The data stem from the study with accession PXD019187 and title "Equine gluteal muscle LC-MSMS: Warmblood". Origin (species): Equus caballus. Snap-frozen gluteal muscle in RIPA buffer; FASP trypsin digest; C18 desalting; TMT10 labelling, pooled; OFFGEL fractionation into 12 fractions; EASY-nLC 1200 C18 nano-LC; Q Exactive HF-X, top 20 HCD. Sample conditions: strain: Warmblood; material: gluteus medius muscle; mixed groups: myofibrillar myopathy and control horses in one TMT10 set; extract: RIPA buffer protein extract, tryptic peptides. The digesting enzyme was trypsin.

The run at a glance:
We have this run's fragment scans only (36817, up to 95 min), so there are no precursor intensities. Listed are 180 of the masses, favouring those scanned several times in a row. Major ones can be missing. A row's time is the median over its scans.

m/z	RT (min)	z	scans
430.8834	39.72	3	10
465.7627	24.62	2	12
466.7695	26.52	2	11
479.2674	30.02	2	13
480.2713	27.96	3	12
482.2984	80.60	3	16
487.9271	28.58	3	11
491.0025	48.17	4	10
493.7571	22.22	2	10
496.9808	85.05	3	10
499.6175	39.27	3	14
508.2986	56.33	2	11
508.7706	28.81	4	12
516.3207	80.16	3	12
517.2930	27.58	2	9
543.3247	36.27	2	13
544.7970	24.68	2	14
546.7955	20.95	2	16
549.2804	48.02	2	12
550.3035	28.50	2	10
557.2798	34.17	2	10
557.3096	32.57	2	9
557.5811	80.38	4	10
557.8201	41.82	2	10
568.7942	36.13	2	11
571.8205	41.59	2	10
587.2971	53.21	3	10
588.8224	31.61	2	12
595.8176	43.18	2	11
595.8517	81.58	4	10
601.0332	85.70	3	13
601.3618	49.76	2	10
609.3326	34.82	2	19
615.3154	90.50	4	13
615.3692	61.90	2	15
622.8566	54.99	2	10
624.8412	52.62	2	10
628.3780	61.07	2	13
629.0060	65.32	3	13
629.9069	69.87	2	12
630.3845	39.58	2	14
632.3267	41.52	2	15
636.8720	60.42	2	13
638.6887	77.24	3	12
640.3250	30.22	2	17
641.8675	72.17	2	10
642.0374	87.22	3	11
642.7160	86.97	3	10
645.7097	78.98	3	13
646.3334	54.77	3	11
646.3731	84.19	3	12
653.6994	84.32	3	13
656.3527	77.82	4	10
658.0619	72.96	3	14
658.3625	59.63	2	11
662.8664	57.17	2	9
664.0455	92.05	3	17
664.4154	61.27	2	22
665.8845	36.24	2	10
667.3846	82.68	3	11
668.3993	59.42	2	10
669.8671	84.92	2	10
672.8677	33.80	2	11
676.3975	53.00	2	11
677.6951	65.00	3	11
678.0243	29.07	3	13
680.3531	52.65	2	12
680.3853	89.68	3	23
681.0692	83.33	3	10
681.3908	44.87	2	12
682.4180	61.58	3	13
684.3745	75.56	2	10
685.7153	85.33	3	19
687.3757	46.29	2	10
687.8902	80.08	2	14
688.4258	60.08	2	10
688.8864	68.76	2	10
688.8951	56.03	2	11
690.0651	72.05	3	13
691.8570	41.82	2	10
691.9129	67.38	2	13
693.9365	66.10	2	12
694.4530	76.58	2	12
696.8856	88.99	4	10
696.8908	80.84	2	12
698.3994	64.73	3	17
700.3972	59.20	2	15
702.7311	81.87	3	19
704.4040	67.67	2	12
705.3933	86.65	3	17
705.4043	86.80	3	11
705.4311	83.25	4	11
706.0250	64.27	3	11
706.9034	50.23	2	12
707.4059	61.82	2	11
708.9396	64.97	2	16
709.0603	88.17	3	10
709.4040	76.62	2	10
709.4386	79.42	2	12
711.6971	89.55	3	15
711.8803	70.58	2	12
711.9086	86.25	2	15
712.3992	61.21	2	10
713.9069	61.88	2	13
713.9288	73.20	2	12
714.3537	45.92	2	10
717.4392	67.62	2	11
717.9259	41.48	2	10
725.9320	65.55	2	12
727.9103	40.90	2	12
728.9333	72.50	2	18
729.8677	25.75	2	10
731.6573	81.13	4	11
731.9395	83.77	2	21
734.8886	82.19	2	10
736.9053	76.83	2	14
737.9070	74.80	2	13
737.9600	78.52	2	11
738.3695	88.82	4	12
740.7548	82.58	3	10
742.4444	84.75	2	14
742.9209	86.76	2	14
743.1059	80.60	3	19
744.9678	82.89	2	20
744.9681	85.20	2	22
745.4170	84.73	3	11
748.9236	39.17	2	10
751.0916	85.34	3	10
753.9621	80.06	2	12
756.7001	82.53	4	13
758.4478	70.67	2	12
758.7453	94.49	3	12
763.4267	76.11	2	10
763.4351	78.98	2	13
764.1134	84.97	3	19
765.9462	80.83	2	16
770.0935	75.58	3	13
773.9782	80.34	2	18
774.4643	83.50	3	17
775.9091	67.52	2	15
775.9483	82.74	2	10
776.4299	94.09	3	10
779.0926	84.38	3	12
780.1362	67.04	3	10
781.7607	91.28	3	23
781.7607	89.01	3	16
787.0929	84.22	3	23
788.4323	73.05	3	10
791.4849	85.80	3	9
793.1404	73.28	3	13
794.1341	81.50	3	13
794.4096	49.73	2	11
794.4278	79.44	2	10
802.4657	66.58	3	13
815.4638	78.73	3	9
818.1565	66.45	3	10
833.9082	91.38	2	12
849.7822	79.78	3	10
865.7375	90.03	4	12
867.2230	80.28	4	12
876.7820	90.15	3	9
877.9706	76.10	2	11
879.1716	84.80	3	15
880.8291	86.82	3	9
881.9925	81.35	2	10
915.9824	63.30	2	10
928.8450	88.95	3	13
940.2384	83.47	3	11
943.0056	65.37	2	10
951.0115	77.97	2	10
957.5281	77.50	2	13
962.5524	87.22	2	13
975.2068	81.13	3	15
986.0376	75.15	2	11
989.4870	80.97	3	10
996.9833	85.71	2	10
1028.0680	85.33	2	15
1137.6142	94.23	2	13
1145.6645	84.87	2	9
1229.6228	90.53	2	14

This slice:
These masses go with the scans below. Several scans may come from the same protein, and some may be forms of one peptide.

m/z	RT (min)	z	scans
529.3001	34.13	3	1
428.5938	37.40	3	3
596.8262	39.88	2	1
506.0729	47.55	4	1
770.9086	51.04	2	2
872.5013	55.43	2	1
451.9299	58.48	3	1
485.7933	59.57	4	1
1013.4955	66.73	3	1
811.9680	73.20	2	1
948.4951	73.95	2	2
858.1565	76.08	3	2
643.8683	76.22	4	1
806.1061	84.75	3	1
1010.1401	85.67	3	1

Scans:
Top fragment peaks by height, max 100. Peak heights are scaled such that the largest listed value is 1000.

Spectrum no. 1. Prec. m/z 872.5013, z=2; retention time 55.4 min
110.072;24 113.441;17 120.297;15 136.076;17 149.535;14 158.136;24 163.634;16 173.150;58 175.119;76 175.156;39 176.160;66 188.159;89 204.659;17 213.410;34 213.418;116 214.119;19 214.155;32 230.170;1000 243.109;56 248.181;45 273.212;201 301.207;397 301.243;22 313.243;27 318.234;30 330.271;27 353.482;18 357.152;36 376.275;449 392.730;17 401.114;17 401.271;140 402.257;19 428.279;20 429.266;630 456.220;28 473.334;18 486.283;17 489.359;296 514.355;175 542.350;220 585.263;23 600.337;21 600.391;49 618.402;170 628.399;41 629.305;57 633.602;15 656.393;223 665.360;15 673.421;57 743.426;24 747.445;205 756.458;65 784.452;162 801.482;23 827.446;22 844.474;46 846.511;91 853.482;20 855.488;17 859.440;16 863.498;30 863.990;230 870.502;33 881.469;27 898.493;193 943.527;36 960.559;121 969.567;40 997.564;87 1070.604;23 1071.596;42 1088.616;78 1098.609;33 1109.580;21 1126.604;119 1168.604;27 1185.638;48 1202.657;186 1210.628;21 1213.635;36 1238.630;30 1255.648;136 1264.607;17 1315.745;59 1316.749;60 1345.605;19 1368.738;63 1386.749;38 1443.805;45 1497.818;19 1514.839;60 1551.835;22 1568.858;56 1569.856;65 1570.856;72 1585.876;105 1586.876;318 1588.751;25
What each peak is:
y1 +K(tmt) 376.275
y2 +L 489.359
y3 +E 618.402
y4 +E 747.445
y5 +V 846.511
y6 +N 960.559
y7 +Q 1088.616
y8 +N 1202.657
y9 +I 1315.745
y10 +Q 1443.805
b1 +(tmt)-A 301.207
b2 +Q 429.266
b3 +I 542.350
b4 +N 656.393
b5 +Q 784.452
b6 +N 898.493
b7 +V 997.564
b8 +E 1126.604
b9 +E 1255.648
b10 +L 1368.738
y3-18 600.391
y6-17 943.527
y7-18 1070.604
y7-17 1071.596
y8-17 1185.638
b6-17 881.469
b8-17 1109.580
b9-17 1238.630
a1 273.212
a2 401.271
a3 514.355
a4 628.399
a5 756.458
a6 870.502
a7 969.567
a8 1098.609
precursor-18^2 863.498
precursor-17^2 863.990
int. NV 214.119
int. NQ 243.109
int. NQN 357.152
int. NQNV 456.220
cleaved tag 230.170
y9 iso1 1316.749
Ranked matches: {"(tmt)-AQINQNVEELK(tmt)": "99%"}
Protein: Apolipoprotein A-IV (APOA4, A0A5F5PEE6)

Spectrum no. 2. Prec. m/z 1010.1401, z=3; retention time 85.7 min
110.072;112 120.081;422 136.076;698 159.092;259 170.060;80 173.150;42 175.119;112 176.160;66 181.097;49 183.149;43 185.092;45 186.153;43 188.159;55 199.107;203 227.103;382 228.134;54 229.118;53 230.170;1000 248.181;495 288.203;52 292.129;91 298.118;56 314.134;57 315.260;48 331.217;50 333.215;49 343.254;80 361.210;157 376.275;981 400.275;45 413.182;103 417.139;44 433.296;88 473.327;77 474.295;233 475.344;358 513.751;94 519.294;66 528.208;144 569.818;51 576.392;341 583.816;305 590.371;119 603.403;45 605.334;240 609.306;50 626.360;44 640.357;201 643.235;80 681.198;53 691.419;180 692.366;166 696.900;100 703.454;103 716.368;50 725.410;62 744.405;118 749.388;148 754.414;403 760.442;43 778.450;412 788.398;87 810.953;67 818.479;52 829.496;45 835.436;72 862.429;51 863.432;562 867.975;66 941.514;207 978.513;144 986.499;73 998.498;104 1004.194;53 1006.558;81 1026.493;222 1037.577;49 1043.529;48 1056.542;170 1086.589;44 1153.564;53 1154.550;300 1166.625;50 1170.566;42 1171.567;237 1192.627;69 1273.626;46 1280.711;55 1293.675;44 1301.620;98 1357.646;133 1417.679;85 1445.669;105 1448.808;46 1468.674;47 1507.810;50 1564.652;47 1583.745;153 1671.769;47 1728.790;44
What each peak is:
y1 +K(tmt) 376.275
y2 +V 475.344
y3 +T 576.392
y4 +D 691.419
y5 +S 778.450
y6 +Y 941.514
y7 +D 1056.542
y8 +D 1171.567
y9 +W 1357.646
y11 +PE 1583.745
b1 +(tmt)-M 361.210
b2 +I 474.295
b3 +M 605.334
b4 +S 692.366
b5 +G 749.388
b6 +N 863.432
b7 +Y 1026.493
b8 +Q 1154.550
b9 +F 1301.620
b11 +GS 1445.669
b13 +PE 1671.769
y5-18 760.442
y8-18 1153.564
y10-18 1468.674
a1 333.215
a6 835.436
a7 998.498
a9 1273.626
a11 1417.679
int. SP 185.092
int. PE-28 199.107
int. PE 227.103
int. YQ 292.129
int. SPE 314.134
int. PEW 413.182
int. WDD 417.139
int. PEWD 528.208
int. PEWDD 643.235
F immonium 120.081
Y immonium 136.076
W immonium 159.092
cleaved tag 230.170
Ranked matches: {"(tmt)-MIMSGNYQFGSPEWDDYSDTVK(tmt)": "99%"}
Protein: phosphorylase kinase (PHKG1, A0A9L0QY46)

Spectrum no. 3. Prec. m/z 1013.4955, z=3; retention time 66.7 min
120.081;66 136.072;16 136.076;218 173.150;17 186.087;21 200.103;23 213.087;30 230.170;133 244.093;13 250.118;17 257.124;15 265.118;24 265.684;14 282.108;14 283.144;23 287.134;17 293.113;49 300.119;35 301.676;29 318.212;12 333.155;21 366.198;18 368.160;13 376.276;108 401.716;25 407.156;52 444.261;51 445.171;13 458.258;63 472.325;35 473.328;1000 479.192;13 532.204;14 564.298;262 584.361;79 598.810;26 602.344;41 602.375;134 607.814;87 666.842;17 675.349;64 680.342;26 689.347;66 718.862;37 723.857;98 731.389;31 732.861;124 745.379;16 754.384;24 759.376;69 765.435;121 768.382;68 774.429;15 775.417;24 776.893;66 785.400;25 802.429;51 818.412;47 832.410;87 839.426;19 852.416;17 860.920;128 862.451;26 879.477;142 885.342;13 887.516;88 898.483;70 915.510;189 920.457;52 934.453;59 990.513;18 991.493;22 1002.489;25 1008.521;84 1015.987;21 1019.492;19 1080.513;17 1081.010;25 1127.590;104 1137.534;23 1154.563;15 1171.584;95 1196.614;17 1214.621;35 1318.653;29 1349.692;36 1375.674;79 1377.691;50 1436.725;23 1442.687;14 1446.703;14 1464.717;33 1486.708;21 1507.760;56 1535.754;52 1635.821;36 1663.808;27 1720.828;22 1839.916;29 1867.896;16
What each peak is:
y1 +K(tmt) 376.276
y2 +P 473.328
y3 +E 602.375
y4 +Y 765.435
y5 +N 879.477
y6 +E 1008.521
y7 +Y 1171.584
y8 +F 1318.653
y9 +G 1375.674
b3 +(tmt)-TRD 602.344
b3^2 301.676
b4 +E 731.389
b4^2 366.198
b5 +A 802.429
b5^2 401.716
b6 +L 915.510
b6^2 458.258
b8 +PD 1127.590
b8^2 564.298
b9 +S 1214.621
b9^2 607.814
b10 +Y 1377.691
b10^2 689.347
b11 +S 1464.717
b11^2 732.861
b12 +A 1535.754
b12^2 768.382
b13 +Q 1663.808
b13^2 832.410
b14 +G 1720.828
b14^2 860.920
b15 +F 1867.896
b15^2 934.453
b16^2 +Y 1015.987
b17^2 +E 1080.513
b18^2 +N 1137.534
y3-18 584.361
y5-17 862.451
y6-18 990.513
y6-17 991.493
y10-17 1486.708
b5-17 785.400
b6-17 898.483
b9-18 1196.614
b9-18^2 598.810
b10-18^2 680.342
b11-18 1446.703
b11-18^2 723.857
b12-18^2 759.376
a5 774.429
a6 887.516
a10 1349.692
a11 1436.725
a12 1507.760
a13 1635.821
a15 1839.916
int. QG 186.087
int. AQ 200.103
int. PD 213.087
int. EN 244.093
int. AQG 257.124
int. YE-28 265.118
int. PDS-18 282.108
int. SAQ 287.134
int. YE 293.113
int. PDS 300.119
int. QGF 333.155
int. GFY 368.160
int. YEN 407.156
F immonium 120.081
Y immonium 136.076
cleaved tag 230.170
b17^2 iso1 1081.010
Ranked matches: {"(tmt)-TRDEALPDSYSAQGFYENYEPK(tmt)": "99%"}
Protein: phosphorylase kinase (PHKG1, A0A9L0QY46)

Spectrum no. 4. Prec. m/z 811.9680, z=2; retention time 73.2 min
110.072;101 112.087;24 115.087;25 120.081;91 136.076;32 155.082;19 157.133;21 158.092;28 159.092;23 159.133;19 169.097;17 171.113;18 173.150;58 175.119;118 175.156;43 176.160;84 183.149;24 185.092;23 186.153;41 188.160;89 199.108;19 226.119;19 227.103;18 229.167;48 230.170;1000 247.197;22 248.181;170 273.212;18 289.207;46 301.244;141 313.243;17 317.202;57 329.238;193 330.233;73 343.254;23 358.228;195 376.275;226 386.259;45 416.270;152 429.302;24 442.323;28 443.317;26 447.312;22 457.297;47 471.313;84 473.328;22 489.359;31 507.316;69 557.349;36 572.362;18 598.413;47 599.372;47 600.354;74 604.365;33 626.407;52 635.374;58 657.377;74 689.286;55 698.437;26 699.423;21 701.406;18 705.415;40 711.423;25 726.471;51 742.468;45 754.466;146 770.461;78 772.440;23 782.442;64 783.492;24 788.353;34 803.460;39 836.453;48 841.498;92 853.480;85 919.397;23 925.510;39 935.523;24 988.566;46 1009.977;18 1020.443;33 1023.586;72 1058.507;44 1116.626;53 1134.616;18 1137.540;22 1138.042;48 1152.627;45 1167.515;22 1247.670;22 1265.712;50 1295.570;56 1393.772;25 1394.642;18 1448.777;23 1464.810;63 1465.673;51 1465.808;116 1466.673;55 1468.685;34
What each peak is:
y1 +K(tmt) 376.275
y2 +M 507.316
y3 +Q 635.374
y4 +F 782.442
y5 +A 853.480
y7 +GL 1023.586
y8 +E 1152.627
y9 +L 1265.712
b1 +(tmt)-Q 358.228
b2 +L 471.313
b3 +E 600.354
b4 +G 657.377
b5 +L 770.461
b6 +A 841.498
b7 +F 988.566
b8 +Q 1116.626
b9 +M 1247.670
y5-17 836.453
y8-18 1134.616
a1 330.233
a2 443.317
a3 572.362
a5 742.468
precursor-17^2 803.460
F immonium 120.081
cleaved tag 230.170
Ranked matches: {"(tmt)-QLEGLAFQMK(tmt)": "99%"}
Protein: Apolipoprotein A-IV (APOA4, A0A5F5PEE6)

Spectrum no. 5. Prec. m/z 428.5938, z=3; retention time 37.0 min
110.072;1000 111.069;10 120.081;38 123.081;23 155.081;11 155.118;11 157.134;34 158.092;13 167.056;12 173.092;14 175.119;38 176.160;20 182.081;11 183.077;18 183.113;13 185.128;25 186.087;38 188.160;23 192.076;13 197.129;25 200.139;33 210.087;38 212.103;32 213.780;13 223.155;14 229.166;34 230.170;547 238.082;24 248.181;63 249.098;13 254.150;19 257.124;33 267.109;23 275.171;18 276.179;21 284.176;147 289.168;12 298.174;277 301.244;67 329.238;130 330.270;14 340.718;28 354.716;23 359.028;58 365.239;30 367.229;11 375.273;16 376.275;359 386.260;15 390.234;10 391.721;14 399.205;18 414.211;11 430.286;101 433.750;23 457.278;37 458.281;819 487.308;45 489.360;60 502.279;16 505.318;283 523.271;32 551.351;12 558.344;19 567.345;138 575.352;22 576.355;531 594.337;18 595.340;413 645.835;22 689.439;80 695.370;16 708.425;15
What each peak is:
y1 +K(tmt) 376.275
y2 +E 505.318
y3 +A 576.355
y4 +L 689.439
b1 +(tmt)-V 329.238
b2 +E 458.281
b3 +H 595.340
b3^2 298.174
b4 +L 708.425
b4^2 354.716
b5^2 +A 390.234
y2-18 487.308
y3-18 558.344
b3-18^2 289.168
a1 301.244
a2 430.286
a3 567.345
int. LA-28 157.134
int. LA 185.128
int. EH-18 249.098
int. EH 267.109
H immonium 110.072
cleaved tag 230.170
Ranked matches: {"(tmt)-VEHLAEK(tmt)": "95%"}
Protein: F-actin cross-linking protein (ACTN2, F6R1M6)

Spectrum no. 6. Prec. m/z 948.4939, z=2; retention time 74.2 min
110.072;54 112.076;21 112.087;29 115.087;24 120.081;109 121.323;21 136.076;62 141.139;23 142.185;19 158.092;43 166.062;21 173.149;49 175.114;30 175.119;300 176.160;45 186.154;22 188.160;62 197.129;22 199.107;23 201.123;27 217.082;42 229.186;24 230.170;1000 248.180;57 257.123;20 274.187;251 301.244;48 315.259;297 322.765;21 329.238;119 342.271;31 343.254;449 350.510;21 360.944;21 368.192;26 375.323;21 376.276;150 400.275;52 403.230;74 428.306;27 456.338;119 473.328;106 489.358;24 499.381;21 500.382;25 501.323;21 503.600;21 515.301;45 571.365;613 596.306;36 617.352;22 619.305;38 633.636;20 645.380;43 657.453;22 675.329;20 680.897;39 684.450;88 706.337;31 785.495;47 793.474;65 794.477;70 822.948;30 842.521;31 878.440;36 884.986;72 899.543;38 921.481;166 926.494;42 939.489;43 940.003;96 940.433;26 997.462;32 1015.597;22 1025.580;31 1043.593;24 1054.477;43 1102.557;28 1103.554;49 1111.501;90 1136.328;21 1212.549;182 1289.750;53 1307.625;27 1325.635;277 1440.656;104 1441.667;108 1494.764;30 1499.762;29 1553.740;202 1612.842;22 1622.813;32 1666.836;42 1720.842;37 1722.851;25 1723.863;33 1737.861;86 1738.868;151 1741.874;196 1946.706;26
What each peak is:
y1 +R 175.119
y2 +V 274.187
y3 +E 403.230
y5 +SE 619.305
y6 +S 706.337
y8 +SF 940.433
y9 +G 997.462
y10 +G 1054.477
y11 +G 1111.501
y12 +T 1212.549
y13 +I 1325.635
y14 +D 1440.656
y15 +I 1553.740
b1 +(tmt)-I 343.254
b2 +I 456.338
b3 +D 571.365
b4 +I 684.450
b5 +T 785.495
b6 +G 842.521
b7 +G 899.543
b9 +GS 1043.593
b14 1622.813
y1-17 158.092
y13-18 1307.625
b9-18 1025.580
a1 315.259
a9 1015.597
precursor-18^2 939.489
int. SE 217.082
R-17 immonium 112.087
F immonium 120.081
cleaved tag 230.170
y14 iso1 1441.667
Ranked matches: {"(tmt)-IIDITGGGSFSSEEVR": "99%"}
Protein: phosphorylase kinase (PHKG1, A0A9L0QY46)

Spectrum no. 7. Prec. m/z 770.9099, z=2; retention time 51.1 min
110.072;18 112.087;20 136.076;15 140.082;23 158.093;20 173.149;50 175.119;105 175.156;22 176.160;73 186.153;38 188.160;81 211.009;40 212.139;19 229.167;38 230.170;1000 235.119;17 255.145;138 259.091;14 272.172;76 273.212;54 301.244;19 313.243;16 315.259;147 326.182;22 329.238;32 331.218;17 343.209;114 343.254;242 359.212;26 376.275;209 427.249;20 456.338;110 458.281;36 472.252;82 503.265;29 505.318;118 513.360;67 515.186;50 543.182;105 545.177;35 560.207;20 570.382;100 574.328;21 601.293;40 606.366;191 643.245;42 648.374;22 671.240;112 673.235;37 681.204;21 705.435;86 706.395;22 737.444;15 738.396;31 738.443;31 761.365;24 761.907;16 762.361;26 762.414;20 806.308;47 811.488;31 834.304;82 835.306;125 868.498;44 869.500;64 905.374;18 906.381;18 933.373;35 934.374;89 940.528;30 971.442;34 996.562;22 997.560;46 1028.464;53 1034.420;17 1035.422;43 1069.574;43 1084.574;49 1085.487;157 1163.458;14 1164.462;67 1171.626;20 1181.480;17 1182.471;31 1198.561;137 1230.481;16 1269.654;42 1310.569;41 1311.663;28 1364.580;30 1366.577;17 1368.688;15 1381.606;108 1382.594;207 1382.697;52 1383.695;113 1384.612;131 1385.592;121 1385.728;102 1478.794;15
What each peak is:
y1 +R 175.119
y2 +P 272.172
y3 +A 343.209
y4 +E 472.252
y5 +E 601.293
y9 971.442
y10 +G 1028.464
y11 +G 1085.487
y12 +L 1198.561
b1 +(tmt)-L 343.254
b2 +L 456.338
b3 +G 513.360
b4 +G 570.382
b7 +PGS 811.488
b8 +E 940.528
b9 +E 1069.574
b11 +EA 1269.654
y1-17 158.093
y2-17 255.145
y3-17 326.182
a1 315.259
precursor-18^2 761.907
R-17 immonium 112.087
cleaved tag 230.170
precursor-18^2 iso1 762.414
Ranked matches: {"(tmt)-LLGGPGSEEEAPR": "99%"}
Protein: (3R)-3-hydroxyacyl-CoA dehydrogenase (HSD17B8, F6ZN64)

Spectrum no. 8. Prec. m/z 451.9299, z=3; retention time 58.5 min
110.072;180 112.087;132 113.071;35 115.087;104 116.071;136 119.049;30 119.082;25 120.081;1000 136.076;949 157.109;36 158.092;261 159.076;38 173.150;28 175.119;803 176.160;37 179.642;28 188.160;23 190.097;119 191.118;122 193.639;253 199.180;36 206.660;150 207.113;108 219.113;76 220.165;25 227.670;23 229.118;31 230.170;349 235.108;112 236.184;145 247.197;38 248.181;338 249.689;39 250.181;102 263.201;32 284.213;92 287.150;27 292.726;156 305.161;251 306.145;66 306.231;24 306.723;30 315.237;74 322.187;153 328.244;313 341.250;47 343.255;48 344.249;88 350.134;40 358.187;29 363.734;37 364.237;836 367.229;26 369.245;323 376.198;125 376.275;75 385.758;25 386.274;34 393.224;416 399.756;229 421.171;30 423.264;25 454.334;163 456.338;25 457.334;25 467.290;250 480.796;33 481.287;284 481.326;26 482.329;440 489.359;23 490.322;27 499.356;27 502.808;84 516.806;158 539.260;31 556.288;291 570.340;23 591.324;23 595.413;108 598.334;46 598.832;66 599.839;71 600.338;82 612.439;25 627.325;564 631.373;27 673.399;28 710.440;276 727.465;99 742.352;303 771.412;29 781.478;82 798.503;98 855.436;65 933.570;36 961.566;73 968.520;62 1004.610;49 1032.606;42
What each peak is:
y1 +R 175.119
y2 +F 322.187
y3 +A 393.224
y4 +Y 556.288
y5 +A 627.325
y6 +D 742.352
y7 +I 855.436
y8 +L 968.520
b1 +(tmt)-R 386.274
b1^2 193.639
b2 +L 499.356
b2^2 250.181
b3 +I 612.439
b3^2 306.723
b4 +D 727.465
b4^2 364.237
b5 +A 798.503
b5^2 399.756
b6 +Y 961.566
b6^2 481.287
b7 +A 1032.606
b7^2 516.806
y1-18 157.109
y1-17 158.092
y2-17 305.161
y3-17 376.198
y4-17 539.260
b2-17 482.329
b3-17 595.413
b4-17 710.440
b5-17 781.478
a6 933.570
a7 1004.610
int. AF-28 191.118
int. AY-28 207.113
int. AF 219.113
int. ID 229.118
int. AY 235.108
int. AYA 306.145
int. DAY 350.134
int. DAYA 421.171
R-17 immonium 112.087
F immonium 120.081
Y immonium 136.076
cleaved tag 230.170
Ranked matches: {"(tmt)-RLIDAYAFR": "99%"}
Protein: phosphorylase kinase (PHKG1, A0A9L0QY46)

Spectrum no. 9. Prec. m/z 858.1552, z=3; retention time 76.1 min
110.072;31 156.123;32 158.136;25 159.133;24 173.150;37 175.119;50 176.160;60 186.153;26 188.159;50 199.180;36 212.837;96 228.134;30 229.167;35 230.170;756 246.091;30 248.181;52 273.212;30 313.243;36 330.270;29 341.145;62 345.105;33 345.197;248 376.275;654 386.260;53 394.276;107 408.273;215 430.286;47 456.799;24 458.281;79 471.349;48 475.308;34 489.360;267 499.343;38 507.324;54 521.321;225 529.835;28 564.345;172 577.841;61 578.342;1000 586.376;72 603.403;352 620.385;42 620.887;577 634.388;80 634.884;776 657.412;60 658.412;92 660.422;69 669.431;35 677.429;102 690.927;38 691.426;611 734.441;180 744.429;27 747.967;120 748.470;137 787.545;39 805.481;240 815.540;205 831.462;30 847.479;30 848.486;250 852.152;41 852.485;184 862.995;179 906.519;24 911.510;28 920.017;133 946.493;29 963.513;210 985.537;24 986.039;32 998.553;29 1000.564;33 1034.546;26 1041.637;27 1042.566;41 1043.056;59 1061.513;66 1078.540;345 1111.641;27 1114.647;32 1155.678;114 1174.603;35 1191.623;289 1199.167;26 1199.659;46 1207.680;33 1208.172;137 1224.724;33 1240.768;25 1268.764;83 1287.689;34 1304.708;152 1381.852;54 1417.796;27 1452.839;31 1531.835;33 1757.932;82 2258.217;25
What each peak is:
y1 +K(tmt) 376.275
y2 +I 489.360
y3 +N 603.403
y4 +M 734.441
y5 +N 848.486
y6 +D 963.513
y7 +D 1078.540
y8 +L 1191.623
y9 +L 1304.708
y10 +I 1417.796
y11 +N 1531.835
y13 +PE 1757.932
y15^2 +LK(tmt) 1114.647
b1 +(tmt)-D 345.197
b2 +L 458.281
b3 +K(tmt) 815.540
b3^2 408.273
b4^2 +P 456.799
b5 +E 1041.637
b5^2 521.321
b6 +N 1155.678
b6^2 578.342
b7 +I 1268.764
b7^2 634.884
b8 +L 1381.852
b8^2 691.426
b9^2 +L 747.967
b10^2 +D 805.481
b11^2 +D 862.995
b12^2 +N 920.017
b13^2 +M 985.537
b14^2 +N 1042.566
y2-18 471.349
y3-17 586.376
y5-17 831.462
y6-17 946.493
y7-17 1061.513
y8-17 1174.603
y9-17 1287.689
b12-17^2 911.510
a2 430.286
a3 787.545
a7 1240.768
precursor-18^3 852.152
precursor-17^3 852.485
int. NI 228.134
int. NM 246.091
int. PEN 341.145
int. DDN 345.105
cleaved tag 230.170
b9^2 iso1 748.470
b13^2 iso1 986.039
b14^2 iso1 1043.056
Ranked matches: {"(tmt)-DLK(tmt)PENILLDDNMNIK(tmt)": "99%"}
Protein: phosphorylase kinase (PHKG1, A0A9L0QY46)

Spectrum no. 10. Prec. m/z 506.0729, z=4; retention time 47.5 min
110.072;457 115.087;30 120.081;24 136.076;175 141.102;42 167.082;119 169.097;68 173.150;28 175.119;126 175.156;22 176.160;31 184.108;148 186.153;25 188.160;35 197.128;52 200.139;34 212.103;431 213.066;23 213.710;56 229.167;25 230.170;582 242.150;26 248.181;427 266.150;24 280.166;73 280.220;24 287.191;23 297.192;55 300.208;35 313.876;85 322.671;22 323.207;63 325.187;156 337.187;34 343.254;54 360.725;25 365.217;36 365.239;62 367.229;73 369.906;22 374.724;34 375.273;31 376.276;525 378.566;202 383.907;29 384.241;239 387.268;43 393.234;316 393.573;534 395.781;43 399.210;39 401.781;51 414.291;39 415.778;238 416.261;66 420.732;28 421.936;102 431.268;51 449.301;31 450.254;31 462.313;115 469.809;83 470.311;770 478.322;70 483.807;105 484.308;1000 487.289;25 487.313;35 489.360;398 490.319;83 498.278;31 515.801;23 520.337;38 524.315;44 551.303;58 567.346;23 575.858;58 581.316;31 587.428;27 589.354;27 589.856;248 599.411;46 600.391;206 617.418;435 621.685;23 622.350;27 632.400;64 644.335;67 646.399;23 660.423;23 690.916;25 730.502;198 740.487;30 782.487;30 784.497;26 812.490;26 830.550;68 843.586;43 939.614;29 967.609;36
What each peak is:
y1 +K(tmt) 376.276
y2 +L 489.360
y3 +Q 617.418
y4 +I 730.502
y5 +I 843.586
b1 +(tmt)-K(tmt) 587.428
b3^2 +VS 387.268
b4 +G 830.550
b4^2 415.778
b5 +H 967.609
b5^2 484.308
b5^3 323.207
b7^2 +PN 589.856
b7^3 393.573
b8^2 +I 646.399
b8^3 431.268
y3-18 599.411
y3-17 600.391
a5 939.614
int. PN-28 184.108
int. PN 212.103
int. IQ 242.150
int. PNI 325.187
H immonium 110.072
cleaved tag 230.170
Ranked matches: {"(tmt)-K(tmt)VSGHPNIIQLK(tmt)": "99%"}
Protein: phosphorylase kinase (PHKG1, A0A9L0QY46)

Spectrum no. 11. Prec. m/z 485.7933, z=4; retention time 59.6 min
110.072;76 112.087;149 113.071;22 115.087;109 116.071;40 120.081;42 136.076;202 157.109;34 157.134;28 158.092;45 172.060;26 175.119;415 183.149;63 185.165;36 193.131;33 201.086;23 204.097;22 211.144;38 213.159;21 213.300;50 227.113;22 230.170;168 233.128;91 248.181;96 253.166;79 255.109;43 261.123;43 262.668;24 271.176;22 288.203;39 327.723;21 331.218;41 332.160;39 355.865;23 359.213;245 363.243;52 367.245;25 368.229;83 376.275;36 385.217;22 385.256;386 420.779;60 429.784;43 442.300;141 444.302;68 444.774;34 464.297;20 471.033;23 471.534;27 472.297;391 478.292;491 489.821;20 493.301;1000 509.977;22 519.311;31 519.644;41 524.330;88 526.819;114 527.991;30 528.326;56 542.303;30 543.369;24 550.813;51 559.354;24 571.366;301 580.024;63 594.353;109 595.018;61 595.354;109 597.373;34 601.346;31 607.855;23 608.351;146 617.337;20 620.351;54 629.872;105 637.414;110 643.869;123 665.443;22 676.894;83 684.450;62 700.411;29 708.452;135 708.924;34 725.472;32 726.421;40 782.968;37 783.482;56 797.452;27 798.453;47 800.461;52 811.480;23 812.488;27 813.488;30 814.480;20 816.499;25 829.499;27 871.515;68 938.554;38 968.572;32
What each peak is:
y1 +R 175.119
y2 +L 288.203
y3 +P 385.256
y3^2 193.131
y5^2 +LR 327.723
y6 +A 725.472
y6^2 363.243
y7^2 +Y 444.774
y8^2 +P 493.301
y9^2 +D 550.813
y13^3 527.991
b1 +(tmt)-E 359.213
b2 +I 472.297
b3 +V 571.366
b4 +I 684.450
b5^2 +R 420.779
b6^2 +D 478.292
b7^2 +P 526.819
b8^2 +Y 608.351
b9^2 +A 643.869
b10^2 +L 700.411
b11^3 +R 519.311
y1-18 157.109
y1-17 158.092
y3-18 367.245
y3-17 368.229
y4-17 524.330
y4-17^2 262.668
y5-17 637.414
y6-17 708.452
y7-17 871.515
y8-17 968.572
y9-17^2 542.303
y10-17^2 620.351
y11-17^2 676.894
y12-17^2 726.421
y13-17^2 782.968
b6-17 938.554
a1 331.218
a2 444.302
a3 543.369
int. PL-28 183.149
int. IV-28 185.165
int. PL 211.144
int. IV 213.159
int. PY-28 233.128
int. PY 261.123
int. PYA 332.160
int. IRD 385.217
int. PYALR 601.346
R-17 immonium 112.087
Y immonium 136.076
cleaved tag 230.170
b11^3 iso1 519.644
y13^3 iso1 528.326
y13-17^2 iso1 783.482
Ranked matches: {"(tmt)-EIVIRDPYALRPLR": "99%"}
Protein: phosphorylase kinase (PHKG1, A0A9L0QY46)

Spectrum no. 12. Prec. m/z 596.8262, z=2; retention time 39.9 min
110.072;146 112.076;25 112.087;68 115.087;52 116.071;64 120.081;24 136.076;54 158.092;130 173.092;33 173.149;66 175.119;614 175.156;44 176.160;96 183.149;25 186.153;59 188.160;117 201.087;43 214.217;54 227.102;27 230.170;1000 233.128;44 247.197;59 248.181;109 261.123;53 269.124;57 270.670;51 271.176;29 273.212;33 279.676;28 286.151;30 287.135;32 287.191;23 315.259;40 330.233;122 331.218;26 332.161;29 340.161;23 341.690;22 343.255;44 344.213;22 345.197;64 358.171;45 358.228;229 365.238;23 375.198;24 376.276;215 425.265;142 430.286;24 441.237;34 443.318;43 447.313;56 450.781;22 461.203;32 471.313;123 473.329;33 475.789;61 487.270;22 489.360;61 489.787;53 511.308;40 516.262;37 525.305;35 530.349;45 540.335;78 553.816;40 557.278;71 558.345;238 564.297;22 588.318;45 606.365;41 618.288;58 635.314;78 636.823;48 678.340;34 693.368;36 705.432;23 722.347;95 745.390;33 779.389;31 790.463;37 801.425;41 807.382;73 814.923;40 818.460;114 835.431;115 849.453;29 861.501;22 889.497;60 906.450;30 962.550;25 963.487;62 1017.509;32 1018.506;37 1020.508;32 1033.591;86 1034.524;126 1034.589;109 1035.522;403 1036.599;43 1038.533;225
What each peak is:
y1 +R 175.119
y3 +AE 375.198
y5 +PY 635.314
y6 +S 722.347
y7 +L 835.431
b1 +(tmt)-Q 358.228
b2 +L 471.313
b3 +S 558.345
b5 +PY 818.460
b6 +A 889.497
y1-17 158.092
y2-18 286.151
y2-17 287.135
y3-17 358.171
y4-17^2 261.123
y5-17 618.288
b3-18 540.335
a1 330.233
a2 443.318
a3 530.349
a5 790.463
a6 861.501
precursor-17^2 588.318
int. PYA 332.161
int. PYAE 461.203
R-17 immonium 112.087
Y immonium 136.076
cleaved tag 230.170
Ranked matches: {"(tmt)-QLSPYAER": "99%"}
Protein: Apolipoprotein A-IV (APOA4, A0A5F5PEE6)

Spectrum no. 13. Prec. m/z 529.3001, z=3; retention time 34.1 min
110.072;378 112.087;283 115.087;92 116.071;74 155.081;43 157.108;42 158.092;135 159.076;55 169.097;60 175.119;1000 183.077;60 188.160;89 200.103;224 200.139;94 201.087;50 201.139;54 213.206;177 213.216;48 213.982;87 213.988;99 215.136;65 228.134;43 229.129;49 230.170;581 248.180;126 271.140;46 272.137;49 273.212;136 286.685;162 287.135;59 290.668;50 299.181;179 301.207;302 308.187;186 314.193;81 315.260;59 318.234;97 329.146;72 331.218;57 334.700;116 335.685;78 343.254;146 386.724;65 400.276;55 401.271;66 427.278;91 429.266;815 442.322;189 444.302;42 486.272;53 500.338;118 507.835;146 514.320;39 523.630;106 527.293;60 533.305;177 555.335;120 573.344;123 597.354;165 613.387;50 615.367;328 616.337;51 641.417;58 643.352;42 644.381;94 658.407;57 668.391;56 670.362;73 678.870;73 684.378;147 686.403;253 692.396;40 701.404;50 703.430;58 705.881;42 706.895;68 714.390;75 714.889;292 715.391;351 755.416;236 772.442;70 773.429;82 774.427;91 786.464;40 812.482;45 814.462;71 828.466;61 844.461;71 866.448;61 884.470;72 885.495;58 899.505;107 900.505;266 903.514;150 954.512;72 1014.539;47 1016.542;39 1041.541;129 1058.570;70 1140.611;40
What each peak is:
y1 +R 175.119
y2 +R 331.218
y3 +L 444.302
y4^2 +Q 286.685
y5 +E 701.404
y6 +A 772.442
y6^2 386.724
y7 +Q 900.505
y8^2 +A 486.272
y9 +S 1058.570
y11^2 +QV 643.352
b1 +(tmt)-A 301.207
b2 +Q 429.266
b4 +VS 615.367
b5 +A 686.403
b6 +Q 814.462
b7 +A 885.495
b8 +E 1014.539
y1-18 157.108
y1-17 158.092
y2-17 314.193
y3-17 427.278
y4-17 555.335
y5-17 684.378
y6-17 755.416
y8-17 954.512
y9-17 1041.541
y10-17 1140.611
b4-18 597.354
b5-18 668.391
a1 273.212
a2 401.271
a3 500.338
a5 658.407
a6 786.464
precursor-17^3 523.630
int. SA 159.076
int. AE-18 183.077
int. AQ 200.103
int. QV-28 200.139
int. AE 201.087
int. QV 228.134
int. AQA 271.140
int. SAQ 287.135
int. QAE 329.146
int. EQLR 527.293
R-17 immonium 112.087
cleaved tag 230.170
Ranked matches: {"(tmt)-AQVSAQAEQLRR": "99%"}
Protein: Apolipoprotein A-IV (APOA4, A0A5F5PEE6)

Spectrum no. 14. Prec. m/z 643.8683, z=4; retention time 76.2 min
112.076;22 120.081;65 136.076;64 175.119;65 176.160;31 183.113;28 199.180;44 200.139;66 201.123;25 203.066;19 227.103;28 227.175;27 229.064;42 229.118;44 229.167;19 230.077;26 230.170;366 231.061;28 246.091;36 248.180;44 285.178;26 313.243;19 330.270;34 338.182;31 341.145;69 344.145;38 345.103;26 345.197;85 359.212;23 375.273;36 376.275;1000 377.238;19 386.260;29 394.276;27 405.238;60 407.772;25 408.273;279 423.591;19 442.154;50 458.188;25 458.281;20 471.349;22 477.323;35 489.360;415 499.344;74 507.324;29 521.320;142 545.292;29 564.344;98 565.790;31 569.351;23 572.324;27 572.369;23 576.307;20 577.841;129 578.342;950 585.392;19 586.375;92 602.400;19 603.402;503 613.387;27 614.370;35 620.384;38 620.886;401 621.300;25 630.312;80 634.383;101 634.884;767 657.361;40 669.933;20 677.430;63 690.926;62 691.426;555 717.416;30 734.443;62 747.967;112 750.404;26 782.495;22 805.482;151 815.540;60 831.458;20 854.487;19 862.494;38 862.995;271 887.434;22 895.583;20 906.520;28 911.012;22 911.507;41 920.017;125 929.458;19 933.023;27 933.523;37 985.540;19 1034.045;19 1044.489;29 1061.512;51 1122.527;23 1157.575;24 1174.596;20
Same neutral mass as scan 9, at another charge and at about the same time. The peaks in common include scan 9's b10^2, b11^2, b12^2, b13^2, y1, y2, y3 and y4.
What each peak is:
y1 +K(tmt) 376.275
y2 +I 489.360
y3 +N 603.402
y4 +M 734.443
b1 +(tmt)-D 345.197
b2 +L 458.281
b3 +K(tmt) 815.540
b3^2 408.273
b5^2 +PE 521.320
b6^2 +N 578.342
b7^2 +I 634.884
b8^2 +L 691.426
b9^2 +L 747.967
b10^2 +D 805.482
b11^2 +D 862.995
b12^2 +N 920.017
b13^2 +M 985.540
y2-18 471.349
y3-18 585.392
y3-17 586.375
y4-17 717.416
y4-17^2 359.212
y5-17 831.458
y7-17 1061.512
y8-17 1174.596
b11-17^2 854.487
b12-18^2 911.012
b12-17^2 911.507
b14-17^2 1034.045
int. IL-28 199.180
int. LD-28 201.123
int. DD-28 203.066
int. PE 227.103
int. IL 227.175
int. LD 229.118
int. DN 230.077
int. DD 231.061
int. NM 246.091
int. PEN 341.145
int. LDD 344.145
int. DDN 345.103
int. LDDN 458.188
cleaved tag 230.170
Ranked matches: {"(tmt)-DLK(tmt)PENILLDDNMNIK(tmt)": "99%"}
Protein: phosphorylase kinase (PHKG1, A0A9L0QY46)

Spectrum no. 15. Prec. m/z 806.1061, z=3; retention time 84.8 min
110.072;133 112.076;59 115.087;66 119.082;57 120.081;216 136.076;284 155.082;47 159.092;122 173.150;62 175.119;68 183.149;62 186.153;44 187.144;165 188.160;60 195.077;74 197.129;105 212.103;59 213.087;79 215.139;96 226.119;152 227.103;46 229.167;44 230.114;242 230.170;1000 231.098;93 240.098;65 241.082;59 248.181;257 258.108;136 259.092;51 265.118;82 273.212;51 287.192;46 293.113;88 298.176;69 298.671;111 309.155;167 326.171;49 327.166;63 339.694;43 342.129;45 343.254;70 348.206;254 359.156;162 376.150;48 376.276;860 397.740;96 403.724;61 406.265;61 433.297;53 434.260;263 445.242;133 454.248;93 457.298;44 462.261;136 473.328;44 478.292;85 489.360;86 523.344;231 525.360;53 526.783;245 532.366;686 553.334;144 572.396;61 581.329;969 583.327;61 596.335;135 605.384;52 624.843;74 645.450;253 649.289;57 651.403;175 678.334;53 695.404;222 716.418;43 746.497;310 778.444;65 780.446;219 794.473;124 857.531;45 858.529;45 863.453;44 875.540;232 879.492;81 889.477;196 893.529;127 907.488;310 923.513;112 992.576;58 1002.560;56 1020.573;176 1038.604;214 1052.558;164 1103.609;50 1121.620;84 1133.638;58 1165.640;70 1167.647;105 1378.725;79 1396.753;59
What each peak is:
y1 +K(tmt) 376.276
y2 +F 523.344
y3 +Q 651.403
y4 +E 780.446
y5 +L 893.529
b3 +(tmt)-HTQ 596.335
b3^2 298.671
b4 +V 695.404
b4^2 348.206
b5 +V 794.473
b5^2 397.740
b6 +E 923.513
b6^2 462.261
b7 +E 1052.558
b7^2 526.783
b8 +L 1165.640
b8^2 583.327
b4-17^2 339.694
b9-18^2 624.843
int. TEQ 359.156
H immonium 110.072
F immonium 120.081
cleaved tag 230.170
Ranked matches: {"(tmt)-HTQVVEELTEQLEQFK(tmt)": "99%"}
Protein: Myosin-11 (MYH11, A0A5F5PQB1)

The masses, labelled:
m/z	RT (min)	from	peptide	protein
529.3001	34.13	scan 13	(tmt)-AQVSAQAEQLRR	APOA4
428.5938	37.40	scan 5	(tmt)-VEHLAEK(tmt)	ACTN2
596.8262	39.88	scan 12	(tmt)-QLSPYAER	APOA4
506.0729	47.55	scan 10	(tmt)-K(tmt)VSGHPNIIQLK(tmt)	PHKG1
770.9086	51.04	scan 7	(tmt)-LLGGPGSEEEAPR	HSD17B8
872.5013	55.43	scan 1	(tmt)-AQINQNVEELK(tmt)	APOA4
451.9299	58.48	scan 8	(tmt)-RLIDAYAFR	PHKG1
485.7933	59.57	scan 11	(tmt)-EIVIRDPYALRPLR	PHKG1
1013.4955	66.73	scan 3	(tmt)-TRDEALPDSYSAQGFYENYEPK(tmt)	PHKG1
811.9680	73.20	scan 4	(tmt)-QLEGLAFQMK(tmt)	APOA4
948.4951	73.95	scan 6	(tmt)-IIDITGGGSFSSEEVR	PHKG1
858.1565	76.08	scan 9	(tmt)-DLK(tmt)PENILLDDNMNIK(tmt)	PHKG1
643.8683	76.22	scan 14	(tmt)-DLK(tmt)PENILLDDNMNIK(tmt)	PHKG1
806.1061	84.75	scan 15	(tmt)-HTQVVEELTEQLEQFK(tmt)	MYH11
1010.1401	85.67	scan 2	(tmt)-MIMSGNYQFGSPEWDDYSDTVK(tmt)	PHKG1

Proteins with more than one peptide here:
- Scans 1, 4, 12 and 13: 4 peptides of Apolipoprotein A-IV (APOA4, A0A5F5PEE6). These scans cover residues 144-163, 188-198 and 237-246 of its 381 residues.
- Scans 2, 3, 6, 8, 9, 10, 11 and 14: 7 peptides of phosphorylase kinase (PHKG1, A0A9L0QY46). These scans cover residues 2-23, 50-65, 80-91, 150-165, 241-262 and 331-353 of its 379 residues.